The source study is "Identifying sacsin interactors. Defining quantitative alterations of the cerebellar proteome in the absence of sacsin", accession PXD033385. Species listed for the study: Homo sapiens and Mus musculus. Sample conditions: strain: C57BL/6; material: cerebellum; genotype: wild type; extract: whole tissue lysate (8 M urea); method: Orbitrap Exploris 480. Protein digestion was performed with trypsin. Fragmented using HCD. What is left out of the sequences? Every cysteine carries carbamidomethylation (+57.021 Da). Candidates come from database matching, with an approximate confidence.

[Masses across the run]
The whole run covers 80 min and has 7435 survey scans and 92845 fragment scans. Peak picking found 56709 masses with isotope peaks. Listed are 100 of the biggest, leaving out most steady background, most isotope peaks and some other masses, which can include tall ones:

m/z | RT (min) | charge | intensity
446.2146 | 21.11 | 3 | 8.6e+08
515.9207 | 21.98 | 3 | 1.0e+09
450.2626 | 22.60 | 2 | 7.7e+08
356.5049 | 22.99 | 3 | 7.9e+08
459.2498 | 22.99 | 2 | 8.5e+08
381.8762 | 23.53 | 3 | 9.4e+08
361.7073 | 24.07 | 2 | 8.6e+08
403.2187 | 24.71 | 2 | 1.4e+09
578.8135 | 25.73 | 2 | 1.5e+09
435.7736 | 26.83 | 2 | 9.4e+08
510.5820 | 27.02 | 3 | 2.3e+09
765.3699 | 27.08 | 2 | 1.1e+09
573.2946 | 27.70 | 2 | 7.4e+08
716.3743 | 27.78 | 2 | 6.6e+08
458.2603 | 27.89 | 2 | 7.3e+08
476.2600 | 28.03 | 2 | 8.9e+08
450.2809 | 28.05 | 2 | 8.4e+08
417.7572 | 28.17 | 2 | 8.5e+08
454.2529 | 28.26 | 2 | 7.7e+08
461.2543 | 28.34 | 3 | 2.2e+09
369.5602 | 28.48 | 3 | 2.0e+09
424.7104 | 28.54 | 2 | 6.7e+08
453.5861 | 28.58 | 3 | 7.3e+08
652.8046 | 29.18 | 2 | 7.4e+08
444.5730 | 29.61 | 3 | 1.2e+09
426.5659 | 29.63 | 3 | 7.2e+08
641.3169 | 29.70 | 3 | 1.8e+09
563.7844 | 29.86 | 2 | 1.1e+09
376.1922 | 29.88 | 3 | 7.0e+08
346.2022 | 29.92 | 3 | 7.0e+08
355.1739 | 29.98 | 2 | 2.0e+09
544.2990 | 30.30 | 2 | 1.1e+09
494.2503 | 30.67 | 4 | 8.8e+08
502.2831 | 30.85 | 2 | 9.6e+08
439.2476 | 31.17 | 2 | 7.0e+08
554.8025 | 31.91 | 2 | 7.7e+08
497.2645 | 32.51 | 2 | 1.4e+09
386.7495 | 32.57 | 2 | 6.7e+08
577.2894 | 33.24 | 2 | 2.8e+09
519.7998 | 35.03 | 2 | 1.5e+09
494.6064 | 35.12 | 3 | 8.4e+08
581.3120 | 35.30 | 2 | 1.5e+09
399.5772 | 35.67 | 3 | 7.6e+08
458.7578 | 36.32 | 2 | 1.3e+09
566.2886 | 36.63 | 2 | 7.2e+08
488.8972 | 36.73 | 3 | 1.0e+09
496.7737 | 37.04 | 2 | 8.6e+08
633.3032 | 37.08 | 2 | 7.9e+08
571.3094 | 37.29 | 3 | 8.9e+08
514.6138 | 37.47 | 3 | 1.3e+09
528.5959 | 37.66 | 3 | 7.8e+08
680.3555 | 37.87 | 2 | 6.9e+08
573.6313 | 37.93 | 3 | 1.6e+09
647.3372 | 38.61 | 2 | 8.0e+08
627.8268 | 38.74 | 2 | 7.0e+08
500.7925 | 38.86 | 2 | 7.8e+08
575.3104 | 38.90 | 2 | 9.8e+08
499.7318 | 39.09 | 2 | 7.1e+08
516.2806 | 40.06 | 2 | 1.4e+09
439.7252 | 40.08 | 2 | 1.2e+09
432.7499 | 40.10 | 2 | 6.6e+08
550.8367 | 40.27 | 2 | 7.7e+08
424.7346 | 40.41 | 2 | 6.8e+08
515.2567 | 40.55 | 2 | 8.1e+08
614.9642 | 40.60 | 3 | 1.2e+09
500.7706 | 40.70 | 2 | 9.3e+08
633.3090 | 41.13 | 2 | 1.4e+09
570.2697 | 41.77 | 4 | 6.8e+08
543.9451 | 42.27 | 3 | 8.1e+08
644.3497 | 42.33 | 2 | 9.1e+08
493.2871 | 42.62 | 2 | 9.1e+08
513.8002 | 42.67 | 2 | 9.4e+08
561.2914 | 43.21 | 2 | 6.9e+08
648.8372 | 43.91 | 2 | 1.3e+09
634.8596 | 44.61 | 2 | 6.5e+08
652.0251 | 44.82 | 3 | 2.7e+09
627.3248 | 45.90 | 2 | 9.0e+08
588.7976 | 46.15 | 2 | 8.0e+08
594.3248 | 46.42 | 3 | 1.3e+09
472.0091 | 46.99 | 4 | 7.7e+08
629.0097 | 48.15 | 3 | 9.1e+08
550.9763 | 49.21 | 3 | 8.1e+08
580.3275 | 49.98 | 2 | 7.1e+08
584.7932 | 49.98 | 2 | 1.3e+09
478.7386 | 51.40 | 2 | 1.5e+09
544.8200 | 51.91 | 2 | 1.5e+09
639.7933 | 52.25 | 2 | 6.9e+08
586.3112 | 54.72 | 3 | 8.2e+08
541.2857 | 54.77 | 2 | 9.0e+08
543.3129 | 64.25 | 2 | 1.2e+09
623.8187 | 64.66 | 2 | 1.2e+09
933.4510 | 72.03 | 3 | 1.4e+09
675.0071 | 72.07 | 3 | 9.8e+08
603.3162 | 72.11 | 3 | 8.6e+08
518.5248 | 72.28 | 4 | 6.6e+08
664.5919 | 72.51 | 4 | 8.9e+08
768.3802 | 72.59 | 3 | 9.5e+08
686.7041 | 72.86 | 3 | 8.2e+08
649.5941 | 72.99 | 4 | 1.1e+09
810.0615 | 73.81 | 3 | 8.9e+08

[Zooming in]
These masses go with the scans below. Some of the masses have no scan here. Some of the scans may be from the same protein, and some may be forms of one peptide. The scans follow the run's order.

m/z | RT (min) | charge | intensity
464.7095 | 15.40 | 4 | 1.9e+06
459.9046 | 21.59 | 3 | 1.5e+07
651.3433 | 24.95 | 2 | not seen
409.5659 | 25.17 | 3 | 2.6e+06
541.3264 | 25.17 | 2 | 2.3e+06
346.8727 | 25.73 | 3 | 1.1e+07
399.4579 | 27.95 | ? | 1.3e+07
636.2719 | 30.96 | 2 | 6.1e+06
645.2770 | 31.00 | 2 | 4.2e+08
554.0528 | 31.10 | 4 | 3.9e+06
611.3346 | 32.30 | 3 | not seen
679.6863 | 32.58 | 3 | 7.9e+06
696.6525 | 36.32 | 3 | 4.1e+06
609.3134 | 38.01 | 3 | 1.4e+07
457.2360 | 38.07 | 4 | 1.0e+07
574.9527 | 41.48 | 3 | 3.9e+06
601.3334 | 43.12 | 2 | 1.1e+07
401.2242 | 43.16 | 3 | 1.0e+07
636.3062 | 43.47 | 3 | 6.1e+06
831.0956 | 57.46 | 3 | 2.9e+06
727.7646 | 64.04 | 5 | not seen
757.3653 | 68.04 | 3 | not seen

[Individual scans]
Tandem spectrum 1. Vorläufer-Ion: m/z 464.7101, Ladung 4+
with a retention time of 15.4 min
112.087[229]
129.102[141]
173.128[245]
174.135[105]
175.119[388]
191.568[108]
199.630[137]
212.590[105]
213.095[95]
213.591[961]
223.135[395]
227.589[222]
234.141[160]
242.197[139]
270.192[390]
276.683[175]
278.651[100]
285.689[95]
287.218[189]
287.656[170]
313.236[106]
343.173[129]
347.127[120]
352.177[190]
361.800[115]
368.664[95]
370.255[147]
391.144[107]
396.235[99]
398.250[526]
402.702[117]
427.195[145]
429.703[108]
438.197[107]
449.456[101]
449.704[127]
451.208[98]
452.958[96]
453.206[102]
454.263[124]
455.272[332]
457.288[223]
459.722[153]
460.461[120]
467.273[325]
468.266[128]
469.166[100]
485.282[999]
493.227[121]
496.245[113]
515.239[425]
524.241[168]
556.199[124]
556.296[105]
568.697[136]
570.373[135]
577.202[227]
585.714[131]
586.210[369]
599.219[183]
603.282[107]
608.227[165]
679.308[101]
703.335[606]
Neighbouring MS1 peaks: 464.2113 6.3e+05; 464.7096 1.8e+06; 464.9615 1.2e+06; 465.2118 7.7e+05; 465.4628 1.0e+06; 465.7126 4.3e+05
Interpreted peaks: no ion series assigned
Putative IDs: none found

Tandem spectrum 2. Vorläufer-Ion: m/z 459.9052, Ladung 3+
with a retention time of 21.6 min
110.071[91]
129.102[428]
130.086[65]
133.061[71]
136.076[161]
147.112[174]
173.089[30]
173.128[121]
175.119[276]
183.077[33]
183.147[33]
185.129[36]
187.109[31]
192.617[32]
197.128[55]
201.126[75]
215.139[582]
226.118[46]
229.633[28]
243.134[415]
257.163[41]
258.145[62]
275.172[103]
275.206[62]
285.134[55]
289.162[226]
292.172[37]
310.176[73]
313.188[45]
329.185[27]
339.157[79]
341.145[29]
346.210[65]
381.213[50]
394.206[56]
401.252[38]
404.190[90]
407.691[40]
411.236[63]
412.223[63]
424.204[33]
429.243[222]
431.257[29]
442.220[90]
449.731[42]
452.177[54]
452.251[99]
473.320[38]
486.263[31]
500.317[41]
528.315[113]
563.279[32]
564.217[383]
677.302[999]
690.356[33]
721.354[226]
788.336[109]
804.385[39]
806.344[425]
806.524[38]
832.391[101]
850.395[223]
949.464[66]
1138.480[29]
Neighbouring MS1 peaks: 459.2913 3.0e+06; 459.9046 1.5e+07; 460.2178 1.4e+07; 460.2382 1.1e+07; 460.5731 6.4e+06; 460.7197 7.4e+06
Interpreted peaks: 147.112 is y1 +K | 310.176 is y2 +Y | 381.213 is y3 +A | 452.251 is y4 +A | 721.354 is y7 +AS[Dehydrated]E | 850.395 is y8 +E | 949.464 is y9 +V | 429.243 is b4 | 528.315 is b5 +V | 329.185 is b6++ +E | 129.102 is y1-H2O | 130.086 is y1-NH3 | 563.279 is y5-H2O | 832.391 is y8-H2O | 226.118 is b2-NH3 | 411.236 is b4-H2O | 412.223 is b4-NH3 | 401.252 is a4 | 500.317 is a5 | 341.145 is internal AS[Dehydrated]EA | 136.076 is immonium Y
Putative IDs:
* KNSVVEAS[Dehydrated]EAAYK 45%
* KNSVVEASE[Dehydrated]AAYK 45%

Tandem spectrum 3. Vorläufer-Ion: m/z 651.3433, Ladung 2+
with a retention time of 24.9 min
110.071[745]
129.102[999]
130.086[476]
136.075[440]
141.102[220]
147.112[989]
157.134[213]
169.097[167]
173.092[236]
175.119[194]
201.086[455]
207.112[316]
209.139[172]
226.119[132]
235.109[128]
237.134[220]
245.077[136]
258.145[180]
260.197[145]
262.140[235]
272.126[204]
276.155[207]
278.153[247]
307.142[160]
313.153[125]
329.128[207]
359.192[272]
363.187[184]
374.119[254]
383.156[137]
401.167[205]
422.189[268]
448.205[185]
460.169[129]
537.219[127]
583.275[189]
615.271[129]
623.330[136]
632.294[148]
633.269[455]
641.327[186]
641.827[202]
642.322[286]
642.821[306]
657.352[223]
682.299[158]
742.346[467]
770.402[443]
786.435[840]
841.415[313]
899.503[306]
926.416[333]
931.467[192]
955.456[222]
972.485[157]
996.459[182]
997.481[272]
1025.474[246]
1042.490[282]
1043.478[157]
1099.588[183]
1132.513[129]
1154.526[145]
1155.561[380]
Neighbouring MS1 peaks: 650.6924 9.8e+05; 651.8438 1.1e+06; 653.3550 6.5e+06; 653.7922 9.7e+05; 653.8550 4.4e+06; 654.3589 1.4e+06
Interpreted peaks: 147.112 is y1 +K | 262.140 is y2 +D | 448.205 is y4 +AD | 786.435 is y7 +PIK | 899.503 is y8 +L | 1099.588 is y10 +AE | 201.086 is b2 +EA | 272.126 is b3 +A | 401.167 is b4 +E | 129.102 is y1-H2O | 130.086 is y1-NH3 | 383.156 is b4-H2O | 173.092 is a2 | 641.327 is prec-H2O++ | 641.827 is prec-NH3++
Putative IDs:
* EAAELPIKADDK isolated at M+2 90%
Another precursor seems to contribute: RNLENDVNSLK, charge 2, m/z 651.34; its peaks: 260.197 is y2 | 742.346 is b6 | 841.415 is b7 | 955.456 is b8 | 1042.490 is b9

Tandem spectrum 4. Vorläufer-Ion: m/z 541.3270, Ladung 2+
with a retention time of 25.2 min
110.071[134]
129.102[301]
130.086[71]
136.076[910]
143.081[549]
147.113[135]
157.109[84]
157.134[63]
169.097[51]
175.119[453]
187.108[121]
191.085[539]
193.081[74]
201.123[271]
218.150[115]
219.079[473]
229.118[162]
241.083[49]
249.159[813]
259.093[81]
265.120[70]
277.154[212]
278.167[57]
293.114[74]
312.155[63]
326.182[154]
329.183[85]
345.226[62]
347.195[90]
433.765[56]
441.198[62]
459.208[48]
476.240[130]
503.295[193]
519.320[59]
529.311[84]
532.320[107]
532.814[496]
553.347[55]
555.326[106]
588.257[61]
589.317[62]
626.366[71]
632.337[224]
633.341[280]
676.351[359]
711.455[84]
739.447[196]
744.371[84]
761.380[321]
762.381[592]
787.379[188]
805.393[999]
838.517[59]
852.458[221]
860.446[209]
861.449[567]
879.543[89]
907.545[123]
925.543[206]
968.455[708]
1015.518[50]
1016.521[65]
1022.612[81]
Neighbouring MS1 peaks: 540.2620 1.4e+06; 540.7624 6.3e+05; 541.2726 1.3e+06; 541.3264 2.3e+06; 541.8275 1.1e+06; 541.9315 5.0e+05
Interpreted peaks: 175.119 is y1 +R | 553.347 is y5 | 838.517 is y8 +ATL | 925.543 is y9 +S | 529.311 is b5 | 626.366 is b6 +P | 739.447 is b7 +L | 907.545 is b9 +PA | 157.109 is y1-H2O | 326.182 is y3-NH3 | 711.455 is a7 | 879.543 is a9 | 532.320 is prec-H2O++ | 532.814 is prec-NH3++
Putative IDs:
* RSATLPLPAR 90%
Another precursor seems to contribute: SMVEEGTGLR, charge 2, m/z 539.76; its peaks: 219.079 is b2 | 345.226 is y3 | 503.295 is y5 | 632.337 is y6 | 761.380 is y7 | 860.446 is y8

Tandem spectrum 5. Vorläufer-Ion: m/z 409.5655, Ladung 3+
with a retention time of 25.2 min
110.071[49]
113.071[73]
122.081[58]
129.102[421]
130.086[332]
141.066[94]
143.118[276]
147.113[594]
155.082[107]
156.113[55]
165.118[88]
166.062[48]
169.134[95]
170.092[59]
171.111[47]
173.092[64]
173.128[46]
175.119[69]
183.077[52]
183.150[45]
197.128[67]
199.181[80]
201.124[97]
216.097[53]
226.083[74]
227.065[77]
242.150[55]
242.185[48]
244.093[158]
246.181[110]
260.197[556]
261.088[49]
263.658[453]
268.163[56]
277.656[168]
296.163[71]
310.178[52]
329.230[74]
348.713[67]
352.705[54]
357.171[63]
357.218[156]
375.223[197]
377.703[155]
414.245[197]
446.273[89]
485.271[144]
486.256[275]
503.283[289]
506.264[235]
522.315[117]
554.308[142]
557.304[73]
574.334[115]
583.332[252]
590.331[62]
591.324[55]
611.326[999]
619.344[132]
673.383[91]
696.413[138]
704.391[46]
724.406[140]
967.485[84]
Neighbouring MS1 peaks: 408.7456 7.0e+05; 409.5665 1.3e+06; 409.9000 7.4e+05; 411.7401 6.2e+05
Interpreted peaks: 147.113 is y1 +K | 260.197 is y2 +L | 375.223 is y3 +D | 503.283 is y4 +Q | 673.383 is y6 +GI | 357.218 is b3 +RSI | 414.245 is b4 +G | 554.308 is b6 +T[Dehydrated]G | 277.656 is b6++ | 611.326 is b7 +G | 724.406 is b8 +I | 967.485 is b10 +QD | 129.102 is y1-H2O | 130.086 is y1-NH3 | 242.185 is y2-H2O | 485.271 is y4-H2O | 486.256 is y4-NH3 | 329.230 is a3 | 583.332 is a7 | 696.413 is a8 | 113.071 is internal GT[Dehydrated]-CO | 141.066 is internal GT[Dehydrated] | 143.118 is internal IG-CO | 171.111 is internal IG | 173.128 is internal SI-CO | 201.124 is internal SI | 216.097 is internal QD-CO | 242.150 is internal IQ | 244.093 is internal QD
Putative IDs:
* RSIGT[Dehydrated]GGIQDLK 85%

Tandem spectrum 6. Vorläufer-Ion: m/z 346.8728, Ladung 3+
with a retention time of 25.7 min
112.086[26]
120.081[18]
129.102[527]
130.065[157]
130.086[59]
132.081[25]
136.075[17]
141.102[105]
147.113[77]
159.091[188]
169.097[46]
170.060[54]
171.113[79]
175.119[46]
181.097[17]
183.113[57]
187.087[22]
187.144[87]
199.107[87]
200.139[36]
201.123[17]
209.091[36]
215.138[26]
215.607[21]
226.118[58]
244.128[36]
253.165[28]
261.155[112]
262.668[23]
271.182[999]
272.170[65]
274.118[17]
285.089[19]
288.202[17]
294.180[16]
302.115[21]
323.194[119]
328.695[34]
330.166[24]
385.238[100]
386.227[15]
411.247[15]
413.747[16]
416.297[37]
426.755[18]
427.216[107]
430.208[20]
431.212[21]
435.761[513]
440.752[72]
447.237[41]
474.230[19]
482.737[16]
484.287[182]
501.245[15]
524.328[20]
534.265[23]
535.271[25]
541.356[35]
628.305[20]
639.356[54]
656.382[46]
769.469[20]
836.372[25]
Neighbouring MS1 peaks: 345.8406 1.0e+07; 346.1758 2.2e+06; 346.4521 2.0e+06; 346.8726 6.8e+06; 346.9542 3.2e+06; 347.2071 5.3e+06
Interpreted peaks: 175.119 is y1 +R | 272.170 is y2 +P | 541.356 is y4 +IR | 271.182 is y4++ | 656.382 is y5 +D | 328.695 is y5++ | 769.469 is y6 +I | 385.238 is y6++ | 435.761 is y7++ +T | 484.287 is y8++ +P | 323.194 is y8+++ | 169.097 is b2 +AP | 411.247 is y3-NH3 | 524.328 is y4-NH3 | 262.668 is y4-NH3++ | 639.356 is y5-NH3 | 426.755 is y7-H2O++ | 141.102 is a2 | 171.113 is internal PT-CO | 181.097 is internal PT-H2O | 187.144 is internal TI-CO | 199.107 is internal PT | 215.138 is internal TI | 330.166 is internal TID | 427.216 is internal PTID | 112.086 is immonium R-NH3
Putative IDs:
* APTIDIRPR 99%

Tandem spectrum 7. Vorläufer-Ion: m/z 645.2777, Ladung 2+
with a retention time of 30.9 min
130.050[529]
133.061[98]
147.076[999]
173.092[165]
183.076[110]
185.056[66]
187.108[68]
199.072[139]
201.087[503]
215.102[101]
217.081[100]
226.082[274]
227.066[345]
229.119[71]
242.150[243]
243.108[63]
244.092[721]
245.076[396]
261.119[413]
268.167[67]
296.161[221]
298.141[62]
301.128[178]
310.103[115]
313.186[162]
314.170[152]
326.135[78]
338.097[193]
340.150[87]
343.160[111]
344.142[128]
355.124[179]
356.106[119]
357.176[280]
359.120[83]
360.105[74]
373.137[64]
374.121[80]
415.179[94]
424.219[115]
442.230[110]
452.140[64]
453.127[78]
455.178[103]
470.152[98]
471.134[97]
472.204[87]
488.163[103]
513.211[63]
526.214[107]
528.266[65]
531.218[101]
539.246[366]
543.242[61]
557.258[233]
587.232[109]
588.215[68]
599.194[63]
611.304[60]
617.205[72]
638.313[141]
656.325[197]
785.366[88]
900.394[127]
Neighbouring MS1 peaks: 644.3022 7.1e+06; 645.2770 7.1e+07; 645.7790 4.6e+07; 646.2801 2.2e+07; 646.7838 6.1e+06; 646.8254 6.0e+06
Interpreted peaks: 147.076 is y1 +Q | 261.119 is y2 +N | 201.087 is b2 +EA | 314.170 is b3 +L | 442.230 is b4 +Q | 557.258 is b5 +D | 656.325 is b6 +V | 785.366 is b7 +E | 900.394 is b8 +D | 130.050 is y1-NH3 | 243.108 is y2-H2O | 244.092 is y2-NH3 | 373.137 is y3-NH3 | 488.163 is y4-NH3 | 617.205 is y5-NH3 | 183.076 is b2-H2O | 296.161 is b3-H2O | 424.219 is b4-H2O | 539.246 is b5-H2O | 638.313 is b6-H2O | 173.092 is a2 | 187.108 is internal DV-CO | 215.102 is internal DV | 217.081 is internal ED-CO | 227.066 is internal ED-H2O | 229.119 is internal VE | 242.150 is internal LQ | 245.076 is internal ED | 313.186 is internal ALQ | 343.160 is internal QDV | 356.106 is internal EDE-H2O | 357.176 is internal LQD | 359.120 is internal DEN | 374.121 is internal EDE | 472.204 is internal QDVE
Putative IDs:
* EALQDVEDENQ 99%

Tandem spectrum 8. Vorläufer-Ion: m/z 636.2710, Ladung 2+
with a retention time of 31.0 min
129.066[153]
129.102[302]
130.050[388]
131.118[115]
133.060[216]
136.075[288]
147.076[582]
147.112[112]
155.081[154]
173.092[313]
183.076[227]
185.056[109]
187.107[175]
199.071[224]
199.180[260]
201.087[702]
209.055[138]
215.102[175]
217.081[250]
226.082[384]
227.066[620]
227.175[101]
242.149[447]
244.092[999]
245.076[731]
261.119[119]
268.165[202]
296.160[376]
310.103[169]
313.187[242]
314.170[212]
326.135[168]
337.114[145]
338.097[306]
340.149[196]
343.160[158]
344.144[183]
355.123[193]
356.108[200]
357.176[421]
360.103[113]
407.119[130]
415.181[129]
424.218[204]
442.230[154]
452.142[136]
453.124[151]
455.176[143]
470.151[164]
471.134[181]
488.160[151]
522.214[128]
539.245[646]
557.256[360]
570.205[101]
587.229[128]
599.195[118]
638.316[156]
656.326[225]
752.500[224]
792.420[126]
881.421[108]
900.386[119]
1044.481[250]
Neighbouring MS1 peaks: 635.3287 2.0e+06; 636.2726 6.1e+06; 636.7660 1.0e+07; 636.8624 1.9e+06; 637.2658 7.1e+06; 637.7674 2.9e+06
Relative to scan 7, the neutral mass is about 18.01 Da lighter. The peaks in common include scan 7's b2, b3, b4, b5, b6, b8, y1 and y2.
Interpreted peaks: 147.076 is y1 +Q | 261.119 is y2 +N | 201.087 is b2 +EA | 314.170 is b3 +L | 442.230 is b4 +Q | 557.256 is b5 +D | 656.326 is b6 +V | 900.386 is b8 +ED | 129.066 is y1-H2O | 130.050 is y1-NH3 | 244.092 is y2-NH3 | 355.123 is y3-NH3 | 470.151 is y4-NH3 | 599.195 is y5-NH3 | 183.076 is b2-H2O | 296.160 is b3-H2O | 424.218 is b4-H2O | 539.245 is b5-H2O | 638.316 is b6-H2O | 173.092 is a2 | 313.187 is internal ALQ | 326.135 is internal DVE-H2O | 338.097 is internal EDE[Dehydrated]-H2O | 343.160 is internal QDV | 344.144 is internal DVE | 356.108 is internal EDE[Dehydrated] | 357.176 is internal LQD | 455.176 is internal VEDE[Dehydrated]
Putative IDs:
* EALQDVEDE[Dehydrated]NQ 50%
* EALQDVE[Dehydrated]DENQ 35%

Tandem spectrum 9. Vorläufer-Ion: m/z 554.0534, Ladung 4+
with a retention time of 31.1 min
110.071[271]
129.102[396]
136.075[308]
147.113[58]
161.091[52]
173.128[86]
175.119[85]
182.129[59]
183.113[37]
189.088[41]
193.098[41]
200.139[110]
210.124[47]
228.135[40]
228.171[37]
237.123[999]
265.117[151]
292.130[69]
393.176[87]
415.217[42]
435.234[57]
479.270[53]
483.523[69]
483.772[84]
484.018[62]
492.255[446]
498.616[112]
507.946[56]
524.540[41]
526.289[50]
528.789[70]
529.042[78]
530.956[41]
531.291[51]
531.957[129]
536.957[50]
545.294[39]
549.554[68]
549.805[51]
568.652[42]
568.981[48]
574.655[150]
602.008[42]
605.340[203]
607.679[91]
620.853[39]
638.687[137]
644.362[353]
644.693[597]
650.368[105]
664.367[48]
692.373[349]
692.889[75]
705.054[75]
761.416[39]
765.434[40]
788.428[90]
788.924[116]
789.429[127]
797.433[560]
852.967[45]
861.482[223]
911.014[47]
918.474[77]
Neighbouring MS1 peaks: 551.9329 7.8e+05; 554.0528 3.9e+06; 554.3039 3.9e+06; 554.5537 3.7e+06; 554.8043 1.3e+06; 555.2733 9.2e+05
Interpreted peaks: 175.119 is y1 +R | 435.234 is y3 +PY | 605.340 is y5 +IG | 692.373 is y6 +S | 415.217 is y7++ +H | 797.433 is y14++ | 531.957 is y14+++ | 911.014 is y16++ +VK | 607.679 is y16+++ | 650.368 is y17+++ +Q | 528.789 is y18++++ +Y | 265.117 is b2 +TY | 393.176 is b3 +Q | 692.889 is b12++ | 761.416 is b13++ +H | 507.946 is b13+++ | 536.957 is b14+++ +S | 861.482 is b15++ +I | 574.655 is b15+++ | 788.428 is y14-H2O++ | 788.924 is y14-NH3++ | 852.967 is b15-NH3++ | 237.123 is a2 | 549.554 is prec-H2O++++ | 200.139 is internal QV-CO | 228.135 is internal QV | 228.171 is internal VK | 292.130 is internal YQ | 110.071 is immonium H | 136.075 is immonium Y | 529.042 is y18++++ M+1 | 549.805 is prec-H2O++++ M+1 | 789.429 is y14-NH3++ M+1
Putative IDs:
* TYQVKPIRNLNGHSIGPYR 99%

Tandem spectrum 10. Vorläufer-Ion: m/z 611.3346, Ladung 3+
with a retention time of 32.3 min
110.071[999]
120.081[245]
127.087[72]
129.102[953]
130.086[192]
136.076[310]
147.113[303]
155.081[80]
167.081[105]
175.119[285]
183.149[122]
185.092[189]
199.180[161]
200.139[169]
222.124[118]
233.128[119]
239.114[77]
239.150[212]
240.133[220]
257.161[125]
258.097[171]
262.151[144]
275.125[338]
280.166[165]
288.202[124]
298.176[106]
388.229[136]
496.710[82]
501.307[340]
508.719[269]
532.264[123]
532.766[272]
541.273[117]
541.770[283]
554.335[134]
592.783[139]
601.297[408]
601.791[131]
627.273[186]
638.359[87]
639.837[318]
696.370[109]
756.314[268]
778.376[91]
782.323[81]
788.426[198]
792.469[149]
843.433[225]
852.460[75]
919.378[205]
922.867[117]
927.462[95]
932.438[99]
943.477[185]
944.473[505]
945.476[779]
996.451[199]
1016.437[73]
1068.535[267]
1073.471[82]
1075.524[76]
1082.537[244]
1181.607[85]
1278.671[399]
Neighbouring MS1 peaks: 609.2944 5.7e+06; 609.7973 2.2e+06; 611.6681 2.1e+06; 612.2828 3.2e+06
Interpreted peaks: 147.113 is y1 +K | 501.307 is y5 | 638.359 is y6 +H | 852.460 is y8 +DV | 1068.535 is y10 +SE | 1181.607 is y11 +L | 1278.671 is y12 +P | 639.837 is y12++ | 696.370 is y13++ +L | 788.426 is y15++ +PS | 257.161 is b2 +KQ | 554.335 is b5 +PSL | 843.433 is b16++ | 129.102 is y1-H2O | 130.086 is y1-NH3 | 200.139 is y2-H2O | 239.150 is b2-H2O | 240.133 is b2-NH3 | 120.081 is b2-H2O++ | 280.166 is internal PSL-H2O | 298.176 is internal PSL | 110.071 is immonium H
Putative IDs:
* KQPSLPLSEDVHPSVAK 99%

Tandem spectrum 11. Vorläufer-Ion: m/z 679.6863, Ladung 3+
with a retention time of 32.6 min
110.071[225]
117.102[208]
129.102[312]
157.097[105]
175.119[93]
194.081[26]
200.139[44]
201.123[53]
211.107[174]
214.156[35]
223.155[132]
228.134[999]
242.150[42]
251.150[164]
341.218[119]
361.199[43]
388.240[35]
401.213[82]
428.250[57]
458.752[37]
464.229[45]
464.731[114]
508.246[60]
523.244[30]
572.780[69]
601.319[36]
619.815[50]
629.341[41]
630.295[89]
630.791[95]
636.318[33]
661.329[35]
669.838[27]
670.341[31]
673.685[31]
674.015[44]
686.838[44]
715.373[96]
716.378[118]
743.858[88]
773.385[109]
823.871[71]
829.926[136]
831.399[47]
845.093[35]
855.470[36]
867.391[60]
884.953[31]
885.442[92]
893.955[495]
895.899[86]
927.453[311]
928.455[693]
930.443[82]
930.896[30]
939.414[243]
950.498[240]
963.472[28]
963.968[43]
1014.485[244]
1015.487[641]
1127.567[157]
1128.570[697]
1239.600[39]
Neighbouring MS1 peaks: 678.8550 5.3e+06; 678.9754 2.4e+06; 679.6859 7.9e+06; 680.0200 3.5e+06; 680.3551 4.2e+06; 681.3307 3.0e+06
Interpreted peaks: 175.119 is y1 +R | 458.752 is y8++ | 601.319 is y11++ +IGD | 773.385 is y14++ +SQE | 829.926 is y15++ +I | 893.955 is y16++ +Q | 950.498 is y17++ +L | 251.150 is b2 +HL | 884.953 is y16-H2O++ | 885.442 is y16-NH3++ | 361.199 is b3-H2O | 223.155 is a2 | 673.685 is prec-H2O+++ | 674.015 is prec-NH3+++ | 110.071 is immonium H
Putative IDs:
* HLQISQEIGDRNGELTAR 90%

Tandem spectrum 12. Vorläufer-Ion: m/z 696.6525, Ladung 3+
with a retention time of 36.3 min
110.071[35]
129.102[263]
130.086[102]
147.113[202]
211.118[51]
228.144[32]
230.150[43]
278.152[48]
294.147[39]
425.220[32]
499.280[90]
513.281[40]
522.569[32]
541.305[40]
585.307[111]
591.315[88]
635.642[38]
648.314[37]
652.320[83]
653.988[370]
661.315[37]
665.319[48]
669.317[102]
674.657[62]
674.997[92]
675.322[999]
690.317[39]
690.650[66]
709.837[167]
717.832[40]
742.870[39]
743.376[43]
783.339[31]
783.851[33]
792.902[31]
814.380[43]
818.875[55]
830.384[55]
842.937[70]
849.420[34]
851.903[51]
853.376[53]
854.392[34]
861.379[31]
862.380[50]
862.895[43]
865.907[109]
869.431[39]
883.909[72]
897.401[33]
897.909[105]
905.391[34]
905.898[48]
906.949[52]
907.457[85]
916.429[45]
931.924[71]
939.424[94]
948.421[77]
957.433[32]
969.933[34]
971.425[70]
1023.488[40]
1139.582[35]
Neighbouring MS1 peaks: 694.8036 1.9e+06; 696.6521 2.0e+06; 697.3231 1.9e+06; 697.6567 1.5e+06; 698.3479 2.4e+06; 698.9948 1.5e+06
Interpreted peaks: 147.113 is y1 +K | 294.147 is y2 +M[Oxidation] | 228.144 is b2 +AR | 541.305 is b5 +LAE | 869.431 is b8 +QAE | 513.281 is b9++ +R | 652.320 is b11++ +YD | 709.837 is b12++ +D | 783.339 is b13++ +M[Oxidation] | 818.875 is b14++ +A | 862.380 is b15++ +S | 897.909 is b16++ +A | 971.425 is b17++ +M[Oxidation] | 129.102 is y1-H2O | 130.086 is y1-NH3 | 230.150 is y2-CH4SO | 211.118 is b2-NH3 | 853.376 is b15-H2O++ | 675.322 is prec-CH4SO+++ | 690.650 is prec-H2O+++
Putative IDs:
* ARLAEQAERYDDM[Oxidation]ASAM[Oxidation]K 99%

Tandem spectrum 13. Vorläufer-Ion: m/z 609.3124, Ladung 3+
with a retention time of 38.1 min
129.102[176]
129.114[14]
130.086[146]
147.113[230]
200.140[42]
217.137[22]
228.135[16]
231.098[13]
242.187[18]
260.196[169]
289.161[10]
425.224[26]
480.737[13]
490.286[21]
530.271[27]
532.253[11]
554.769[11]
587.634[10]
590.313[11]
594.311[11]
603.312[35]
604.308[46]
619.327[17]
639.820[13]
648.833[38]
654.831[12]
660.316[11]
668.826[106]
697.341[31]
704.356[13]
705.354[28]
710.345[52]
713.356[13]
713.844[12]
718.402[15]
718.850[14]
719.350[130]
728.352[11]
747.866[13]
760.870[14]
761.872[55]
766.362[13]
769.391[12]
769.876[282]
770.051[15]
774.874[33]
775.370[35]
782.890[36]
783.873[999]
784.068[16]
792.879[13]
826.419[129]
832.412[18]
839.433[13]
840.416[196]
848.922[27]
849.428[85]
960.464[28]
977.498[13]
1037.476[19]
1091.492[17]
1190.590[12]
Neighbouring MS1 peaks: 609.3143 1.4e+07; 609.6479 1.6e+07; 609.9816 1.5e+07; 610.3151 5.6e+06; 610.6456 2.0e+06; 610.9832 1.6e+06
Interpreted peaks: 147.113 is y1 +K | 260.196 is y2 +L | 490.286 is y4 +TE | 619.327 is y5 +E | 718.402 is y6 +V | 648.833 is y10++ | 713.356 is y11++ +E | 530.271 is b4 | 849.428 is b6 +YR | 425.224 is b6++ | 977.498 is b7 +Q | 554.769 is b8++ +M | 604.308 is b9++ +V | 668.826 is b10++ +E | 719.350 is b11++ +T | 783.873 is b12++ +E | 840.416 is b13++ +L | 129.102 is y1-H2O | 130.086 is y1-NH3 | 242.187 is y2-H2O | 639.820 is y10-H2O++ | 704.356 is y11-H2O++ | 782.890 is y12-NH3++ | 839.433 is y13-NH3++ | 832.412 is b6-NH3 | 960.464 is b7-NH3 | 480.737 is b7-NH3++ | 1190.590 is b9-NH3 | 660.316 is b10-NH3++ | 710.345 is b11-H2O++ | 774.874 is b12-H2O++ | 217.137 is a2 | 603.312 is prec-H2O+++ | 231.098 is internal ET | 129.114 is immonium R | 775.370 is b12-H2O++ M+1
Putative IDs:
* MIREYRQMVETELK 99%

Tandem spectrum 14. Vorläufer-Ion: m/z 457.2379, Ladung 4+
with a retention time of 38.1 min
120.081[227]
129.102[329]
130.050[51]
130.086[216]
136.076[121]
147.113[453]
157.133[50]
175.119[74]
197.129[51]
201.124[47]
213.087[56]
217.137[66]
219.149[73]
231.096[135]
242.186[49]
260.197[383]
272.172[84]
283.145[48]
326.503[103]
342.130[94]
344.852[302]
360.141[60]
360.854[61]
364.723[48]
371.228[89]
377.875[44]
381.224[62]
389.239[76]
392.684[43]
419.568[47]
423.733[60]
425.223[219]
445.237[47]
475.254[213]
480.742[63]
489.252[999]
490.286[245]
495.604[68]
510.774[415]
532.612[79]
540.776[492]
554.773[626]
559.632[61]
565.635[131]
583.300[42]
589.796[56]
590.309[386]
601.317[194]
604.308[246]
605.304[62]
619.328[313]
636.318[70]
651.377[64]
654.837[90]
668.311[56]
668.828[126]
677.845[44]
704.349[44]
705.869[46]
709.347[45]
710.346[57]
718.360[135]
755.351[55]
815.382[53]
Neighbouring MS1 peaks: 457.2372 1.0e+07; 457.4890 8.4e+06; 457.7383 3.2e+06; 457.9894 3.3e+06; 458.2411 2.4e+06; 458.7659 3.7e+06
The same neutral mass as scan 13, in a different charge state and at about the same time. Recurring here: scan 13's b6++, b8++, b9++, b10++, y1, y2, y4 and y5.
Interpreted peaks: 147.113 is y1 +K | 260.197 is y2 +L | 389.239 is y3 +E | 490.286 is y4 +T | 619.328 is y5 +E | 565.635 is y13+++ | 425.223 is b6++ | 489.252 is b7++ +Q | 326.503 is b7+++ | 554.773 is b8++ +M | 604.308 is b9++ +V | 668.828 is b10++ +E | 129.102 is y1-H2O | 130.086 is y1-NH3 | 242.186 is y2-H2O | 371.228 is y3-H2O | 601.317 is y5-H2O | 704.349 is y11-H2O++ | 480.742 is b7-NH3++ | 710.346 is b11-H2O++ | 217.137 is a2 | 213.087 is internal ET-H2O | 231.096 is internal ET | 342.130 is internal ETE-H2O | 360.141 is internal ETE | 136.076 is immonium Y
Putative IDs:
* MIREYRQMVETELK 99%

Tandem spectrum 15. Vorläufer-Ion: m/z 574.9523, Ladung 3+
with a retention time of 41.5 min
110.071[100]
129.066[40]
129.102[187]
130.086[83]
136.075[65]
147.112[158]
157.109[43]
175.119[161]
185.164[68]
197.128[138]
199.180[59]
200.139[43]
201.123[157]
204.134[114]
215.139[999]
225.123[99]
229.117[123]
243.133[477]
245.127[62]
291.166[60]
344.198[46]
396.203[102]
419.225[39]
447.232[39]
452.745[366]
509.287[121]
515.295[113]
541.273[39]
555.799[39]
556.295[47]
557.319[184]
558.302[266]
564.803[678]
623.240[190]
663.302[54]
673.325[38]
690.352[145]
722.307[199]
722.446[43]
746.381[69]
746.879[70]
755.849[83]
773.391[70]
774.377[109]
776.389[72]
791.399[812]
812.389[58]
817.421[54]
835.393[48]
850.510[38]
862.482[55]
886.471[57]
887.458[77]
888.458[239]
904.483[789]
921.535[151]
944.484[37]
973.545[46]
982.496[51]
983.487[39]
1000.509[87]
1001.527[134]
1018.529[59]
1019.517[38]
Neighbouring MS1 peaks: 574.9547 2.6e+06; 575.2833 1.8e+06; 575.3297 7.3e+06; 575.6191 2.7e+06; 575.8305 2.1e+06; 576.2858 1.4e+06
Interpreted peaks: 175.119 is y1 +R | 623.240 is y4 +CCQ | 722.307 is y5 +V | 835.393 is y6 +I | 755.849 is y12++ | 812.389 is y13++ +L | 817.421 is b7 | 888.458 is b8 +A | 157.109 is y1-H2O | 185.164 is a2
Putative IDs:
* VLGRFDEAIVCCQR 90%

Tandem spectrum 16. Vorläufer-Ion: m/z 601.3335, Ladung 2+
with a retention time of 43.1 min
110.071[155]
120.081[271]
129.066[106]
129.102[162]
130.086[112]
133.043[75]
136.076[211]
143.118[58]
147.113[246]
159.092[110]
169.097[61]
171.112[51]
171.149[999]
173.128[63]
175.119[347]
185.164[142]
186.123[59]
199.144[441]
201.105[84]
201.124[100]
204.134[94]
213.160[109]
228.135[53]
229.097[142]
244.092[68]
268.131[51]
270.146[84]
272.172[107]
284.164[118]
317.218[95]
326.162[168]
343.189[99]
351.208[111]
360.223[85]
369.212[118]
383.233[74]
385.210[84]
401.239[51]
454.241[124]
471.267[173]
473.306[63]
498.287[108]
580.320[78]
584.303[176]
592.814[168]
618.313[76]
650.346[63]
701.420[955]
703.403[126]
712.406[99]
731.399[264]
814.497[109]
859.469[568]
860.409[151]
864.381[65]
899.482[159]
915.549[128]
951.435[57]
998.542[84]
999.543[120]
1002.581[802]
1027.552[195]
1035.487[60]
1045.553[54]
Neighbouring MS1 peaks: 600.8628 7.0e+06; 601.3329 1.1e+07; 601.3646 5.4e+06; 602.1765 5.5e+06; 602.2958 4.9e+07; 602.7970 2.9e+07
Interpreted peaks: 175.119 is y1 +R | 471.267 is y4 +PAQ | 712.406 is y6 +QI | 859.469 is y7 +F | 343.189 is b2 +WR | 618.313 is b4 +FQ | 731.399 is b5 +I | 899.482 is b7 +PA | 1027.552 is b8 +Q | 454.241 is y4-NH3 | 284.164 is y5-NH3++ | 998.542 is y8-NH3 | 326.162 is b2-NH3 | 703.403 is a5 | 592.814 is prec-NH3++ | 120.081 is immonium F | 159.092 is immonium W
Putative IDs:
* WRFQIPAQR 99%
Another precursor seems to contribute: VVSTLPSTVLGK, charge 2, m/z 600.86; its peaks: 147.113 is y1 | 199.144 is b2 | 204.134 is y2 | 317.218 is y3 | 701.420 is y7 | 814.497 is y8 | 915.549 is y9 | 1002.581 is y10

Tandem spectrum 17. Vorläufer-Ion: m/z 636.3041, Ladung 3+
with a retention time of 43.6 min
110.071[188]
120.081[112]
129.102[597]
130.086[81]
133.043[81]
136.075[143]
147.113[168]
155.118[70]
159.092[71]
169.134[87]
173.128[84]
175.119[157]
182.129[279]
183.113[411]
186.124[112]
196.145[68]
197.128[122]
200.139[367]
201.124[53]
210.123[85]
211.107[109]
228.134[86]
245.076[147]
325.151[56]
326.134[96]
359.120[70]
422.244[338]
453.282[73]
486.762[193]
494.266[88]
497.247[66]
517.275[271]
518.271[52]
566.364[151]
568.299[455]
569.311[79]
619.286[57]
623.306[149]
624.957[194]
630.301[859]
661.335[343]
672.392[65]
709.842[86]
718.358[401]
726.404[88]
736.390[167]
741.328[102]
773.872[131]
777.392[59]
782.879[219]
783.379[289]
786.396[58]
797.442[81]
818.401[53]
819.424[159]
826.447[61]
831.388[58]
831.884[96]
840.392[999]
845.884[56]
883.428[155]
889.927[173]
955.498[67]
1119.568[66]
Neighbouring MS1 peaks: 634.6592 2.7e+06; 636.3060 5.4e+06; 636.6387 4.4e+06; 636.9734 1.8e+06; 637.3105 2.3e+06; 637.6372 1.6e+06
Interpreted peaks: 175.119 is y1 +R | 517.275 is y5 | 422.244 is y8++ +GRI | 486.762 is y9++ +E | 568.299 is y10++ +Y | 661.335 is y11++ +W | 718.358 is y12++ +N | 782.879 is y13++ +E | 840.392 is y14++ +D | 889.927 is y15++ +V | 228.134 is b2 +QV | 826.447 is y8-NH3 | 955.498 is y9-NH3 | 709.842 is y12-NH3++ | 773.872 is y13-H2O++ | 831.388 is y14-H2O++ | 831.884 is y14-NH3++ | 210.123 is b2-H2O | 211.107 is b2-NH3 | 325.151 is b3-H2O | 326.134 is b3-NH3 | 200.139 is a2 | 630.301 is prec-H2O+++ | 245.076 is internal DE | 359.120 is internal DEN | 136.075 is immonium Y | 159.092 is immonium W | 783.379 is y13++ M+1
Putative IDs:
* QVDENWYEGRIPGTSR 99%

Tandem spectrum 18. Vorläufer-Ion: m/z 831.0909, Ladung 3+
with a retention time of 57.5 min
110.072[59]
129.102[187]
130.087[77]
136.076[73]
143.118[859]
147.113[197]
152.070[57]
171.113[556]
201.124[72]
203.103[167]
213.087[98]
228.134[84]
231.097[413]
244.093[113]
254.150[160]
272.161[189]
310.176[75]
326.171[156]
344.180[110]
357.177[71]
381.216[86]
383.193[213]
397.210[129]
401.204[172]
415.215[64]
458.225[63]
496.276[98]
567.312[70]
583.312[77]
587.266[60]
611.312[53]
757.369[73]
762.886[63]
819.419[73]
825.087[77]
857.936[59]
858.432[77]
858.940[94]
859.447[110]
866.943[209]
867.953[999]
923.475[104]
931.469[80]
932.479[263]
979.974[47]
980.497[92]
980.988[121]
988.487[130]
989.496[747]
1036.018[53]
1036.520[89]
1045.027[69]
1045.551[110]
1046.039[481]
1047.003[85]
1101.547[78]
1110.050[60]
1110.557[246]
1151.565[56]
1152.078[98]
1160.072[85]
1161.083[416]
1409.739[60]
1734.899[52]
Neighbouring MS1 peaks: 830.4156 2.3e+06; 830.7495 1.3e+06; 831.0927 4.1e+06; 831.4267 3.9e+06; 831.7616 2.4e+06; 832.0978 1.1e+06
Interpreted peaks: no ion series assigned
Putative IDs: unidentified

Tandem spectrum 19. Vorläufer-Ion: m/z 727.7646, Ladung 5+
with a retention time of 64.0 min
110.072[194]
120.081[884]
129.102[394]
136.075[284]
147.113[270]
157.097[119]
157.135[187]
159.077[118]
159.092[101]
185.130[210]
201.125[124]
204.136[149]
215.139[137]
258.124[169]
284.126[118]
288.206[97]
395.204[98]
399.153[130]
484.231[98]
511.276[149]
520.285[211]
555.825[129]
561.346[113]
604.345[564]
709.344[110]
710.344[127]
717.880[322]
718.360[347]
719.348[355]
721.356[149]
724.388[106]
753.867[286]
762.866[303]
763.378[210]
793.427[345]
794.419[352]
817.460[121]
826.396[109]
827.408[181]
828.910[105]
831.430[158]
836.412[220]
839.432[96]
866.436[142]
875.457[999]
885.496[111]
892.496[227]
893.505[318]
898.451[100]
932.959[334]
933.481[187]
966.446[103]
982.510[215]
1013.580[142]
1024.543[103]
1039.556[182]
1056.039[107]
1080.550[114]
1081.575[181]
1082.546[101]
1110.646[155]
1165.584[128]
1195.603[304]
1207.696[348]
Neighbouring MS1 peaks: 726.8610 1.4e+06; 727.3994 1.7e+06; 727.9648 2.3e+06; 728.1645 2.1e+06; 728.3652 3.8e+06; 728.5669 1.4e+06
Interpreted peaks: 147.113 is y1 +K | 561.346 is y5 | 875.457 is y15++ | 932.959 is y16++ +D | 982.510 is y17++ +V | 1056.039 is y18++ +F | 1039.556 is b10 | 520.285 is b10++ | 719.348 is b14++ | 762.866 is b15++ +S | 836.412 is b16++ +F | 129.102 is y1-H2O | 395.204 is y7-NH3++ | 866.436 is y15-H2O++ | 511.276 is b10-H2O++ | 710.344 is b14-H2O++ | 753.867 is b15-H2O++ | 827.408 is b16-H2O++ | 159.077 is internal AS | 284.126 is internal PAD | 399.153 is internal PADD | 120.081 is immonium F | 136.075 is immonium Y
Putative IDs:
* RKPSVPDTASPADDSFVDPGERLYDLNMPAFVK 90%

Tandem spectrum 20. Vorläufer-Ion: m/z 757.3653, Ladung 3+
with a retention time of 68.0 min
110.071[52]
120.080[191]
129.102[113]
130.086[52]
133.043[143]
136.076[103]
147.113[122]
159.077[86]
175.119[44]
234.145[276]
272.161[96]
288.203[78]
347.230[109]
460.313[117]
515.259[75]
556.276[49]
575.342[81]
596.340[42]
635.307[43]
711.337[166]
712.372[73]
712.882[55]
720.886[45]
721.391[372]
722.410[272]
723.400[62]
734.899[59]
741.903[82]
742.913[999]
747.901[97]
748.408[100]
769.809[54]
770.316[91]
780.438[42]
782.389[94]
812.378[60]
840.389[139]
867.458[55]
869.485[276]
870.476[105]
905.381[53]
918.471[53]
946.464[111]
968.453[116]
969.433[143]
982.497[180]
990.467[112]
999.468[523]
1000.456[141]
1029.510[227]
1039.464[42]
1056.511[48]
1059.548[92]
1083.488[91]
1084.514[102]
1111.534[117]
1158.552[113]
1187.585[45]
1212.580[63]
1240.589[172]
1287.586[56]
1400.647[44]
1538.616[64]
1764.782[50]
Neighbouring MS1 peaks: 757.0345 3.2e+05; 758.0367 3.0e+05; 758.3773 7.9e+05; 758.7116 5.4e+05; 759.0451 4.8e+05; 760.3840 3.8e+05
Interpreted peaks: 147.113 is y1 +K | 234.145 is y2 +S | 347.230 is y3 +L | 460.313 is y4 +L | 575.342 is y5 +D | 722.410 is y6 +F | 869.485 is y7 +F | 1029.510 is y8 +C | 515.259 is y8++ | 1158.552 is y9 +E | 1287.586 is y10 +E | 999.468 is y17++ | 1084.514 is y19++ +GI | 159.077 is b2 +TG | 272.161 is b3 +I | 780.438 is b8 | 982.497 is b10 +SD | 1111.534 is b11 +E | 556.276 is b11++ | 1240.589 is b12 +E | 129.102 is y1-H2O | 130.086 is y1-NH3 | 990.467 is y17-H2O++ | 1212.580 is a12 | 120.080 is immonium F | 133.043 is immonium C(cam)
Putative IDs:
* TGIPRAPSSDEECFFDLLSK isolated at M+1 99%

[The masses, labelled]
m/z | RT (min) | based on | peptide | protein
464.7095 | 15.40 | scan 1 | no label | -
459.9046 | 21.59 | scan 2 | KNSVVEAS[Dehydrated]EAAYK (site uncertain) | Ywhah
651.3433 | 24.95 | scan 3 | EAAELPIKADDK isolated at M+2 | Slc39a10
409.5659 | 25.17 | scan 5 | RSIGT[Dehydrated]GGIQDLK | Exoc5
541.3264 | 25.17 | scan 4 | RSATLPLPAR | Sorbs1
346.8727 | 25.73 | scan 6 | APTIDIRPR | Gabrg2
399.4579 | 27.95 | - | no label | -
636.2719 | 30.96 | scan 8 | EALQDVEDE[Dehydrated]NQ (site uncertain) | Ywhae
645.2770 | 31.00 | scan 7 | EALQDVEDENQ | Ywhae
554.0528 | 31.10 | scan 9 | TYQVKPIRNLNGHSIGPYR | Metap2
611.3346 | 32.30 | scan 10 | KQPSLPLSEDVHPSVAK | Bag5
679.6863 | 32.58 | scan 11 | HLQISQEIGDRNGELTAR | Gpsm1
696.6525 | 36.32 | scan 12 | ARLAEQAERYDDM[Oxidation]ASAM[Oxidation]K | Ywhah
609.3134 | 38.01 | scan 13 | MIREYRQMVETELK | Ywhae
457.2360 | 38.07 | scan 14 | MIREYRQMVETELK | Ywhae
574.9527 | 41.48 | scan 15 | VLGRFDEAIVCCQR | Gpsm1
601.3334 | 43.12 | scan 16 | WRFQIPAQR | Phyhip
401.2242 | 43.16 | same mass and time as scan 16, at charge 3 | WRFQIPAQR | Phyhip
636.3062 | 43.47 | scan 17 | QVDENWYEGRIPGTSR | Sorbs1
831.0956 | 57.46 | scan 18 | no label | -
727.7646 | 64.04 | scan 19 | RKPSVPDTASPADDSFVDPGERLYDLNMPAFVK | Nck1
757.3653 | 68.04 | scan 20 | TGIPRAPSSDEECFFDLLSK isolated at M+1 | Gpsm1

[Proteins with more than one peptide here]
- Scans 2 and 12: 2 peptides of 14-3-3 protein eta (Ywhah, P68510). These scans cover residues 11-28 and 143-155 of its 246 residues.
- Scans 4 and 17: 2 peptides of Sorbin and SH3 domain-containing protein 1 (Sorbs1, Q62417). These scans cover residues 283-292 and 1155-1170 of its 1290 residues.
- Scans 7, 8, 13 and 14: 2 peptides of 14-3-3 protein epsilon (Ywhae, P62259). These scans cover residues 81-94 and 245-255 of its 255 residues.
- Scans 11, 15 and 20: 3 peptides of G-protein-signaling modulator 1 (Gpsm1, Q6IR34). These scans cover residues 118-131, 352-369 and 483-502 of its 673 residues.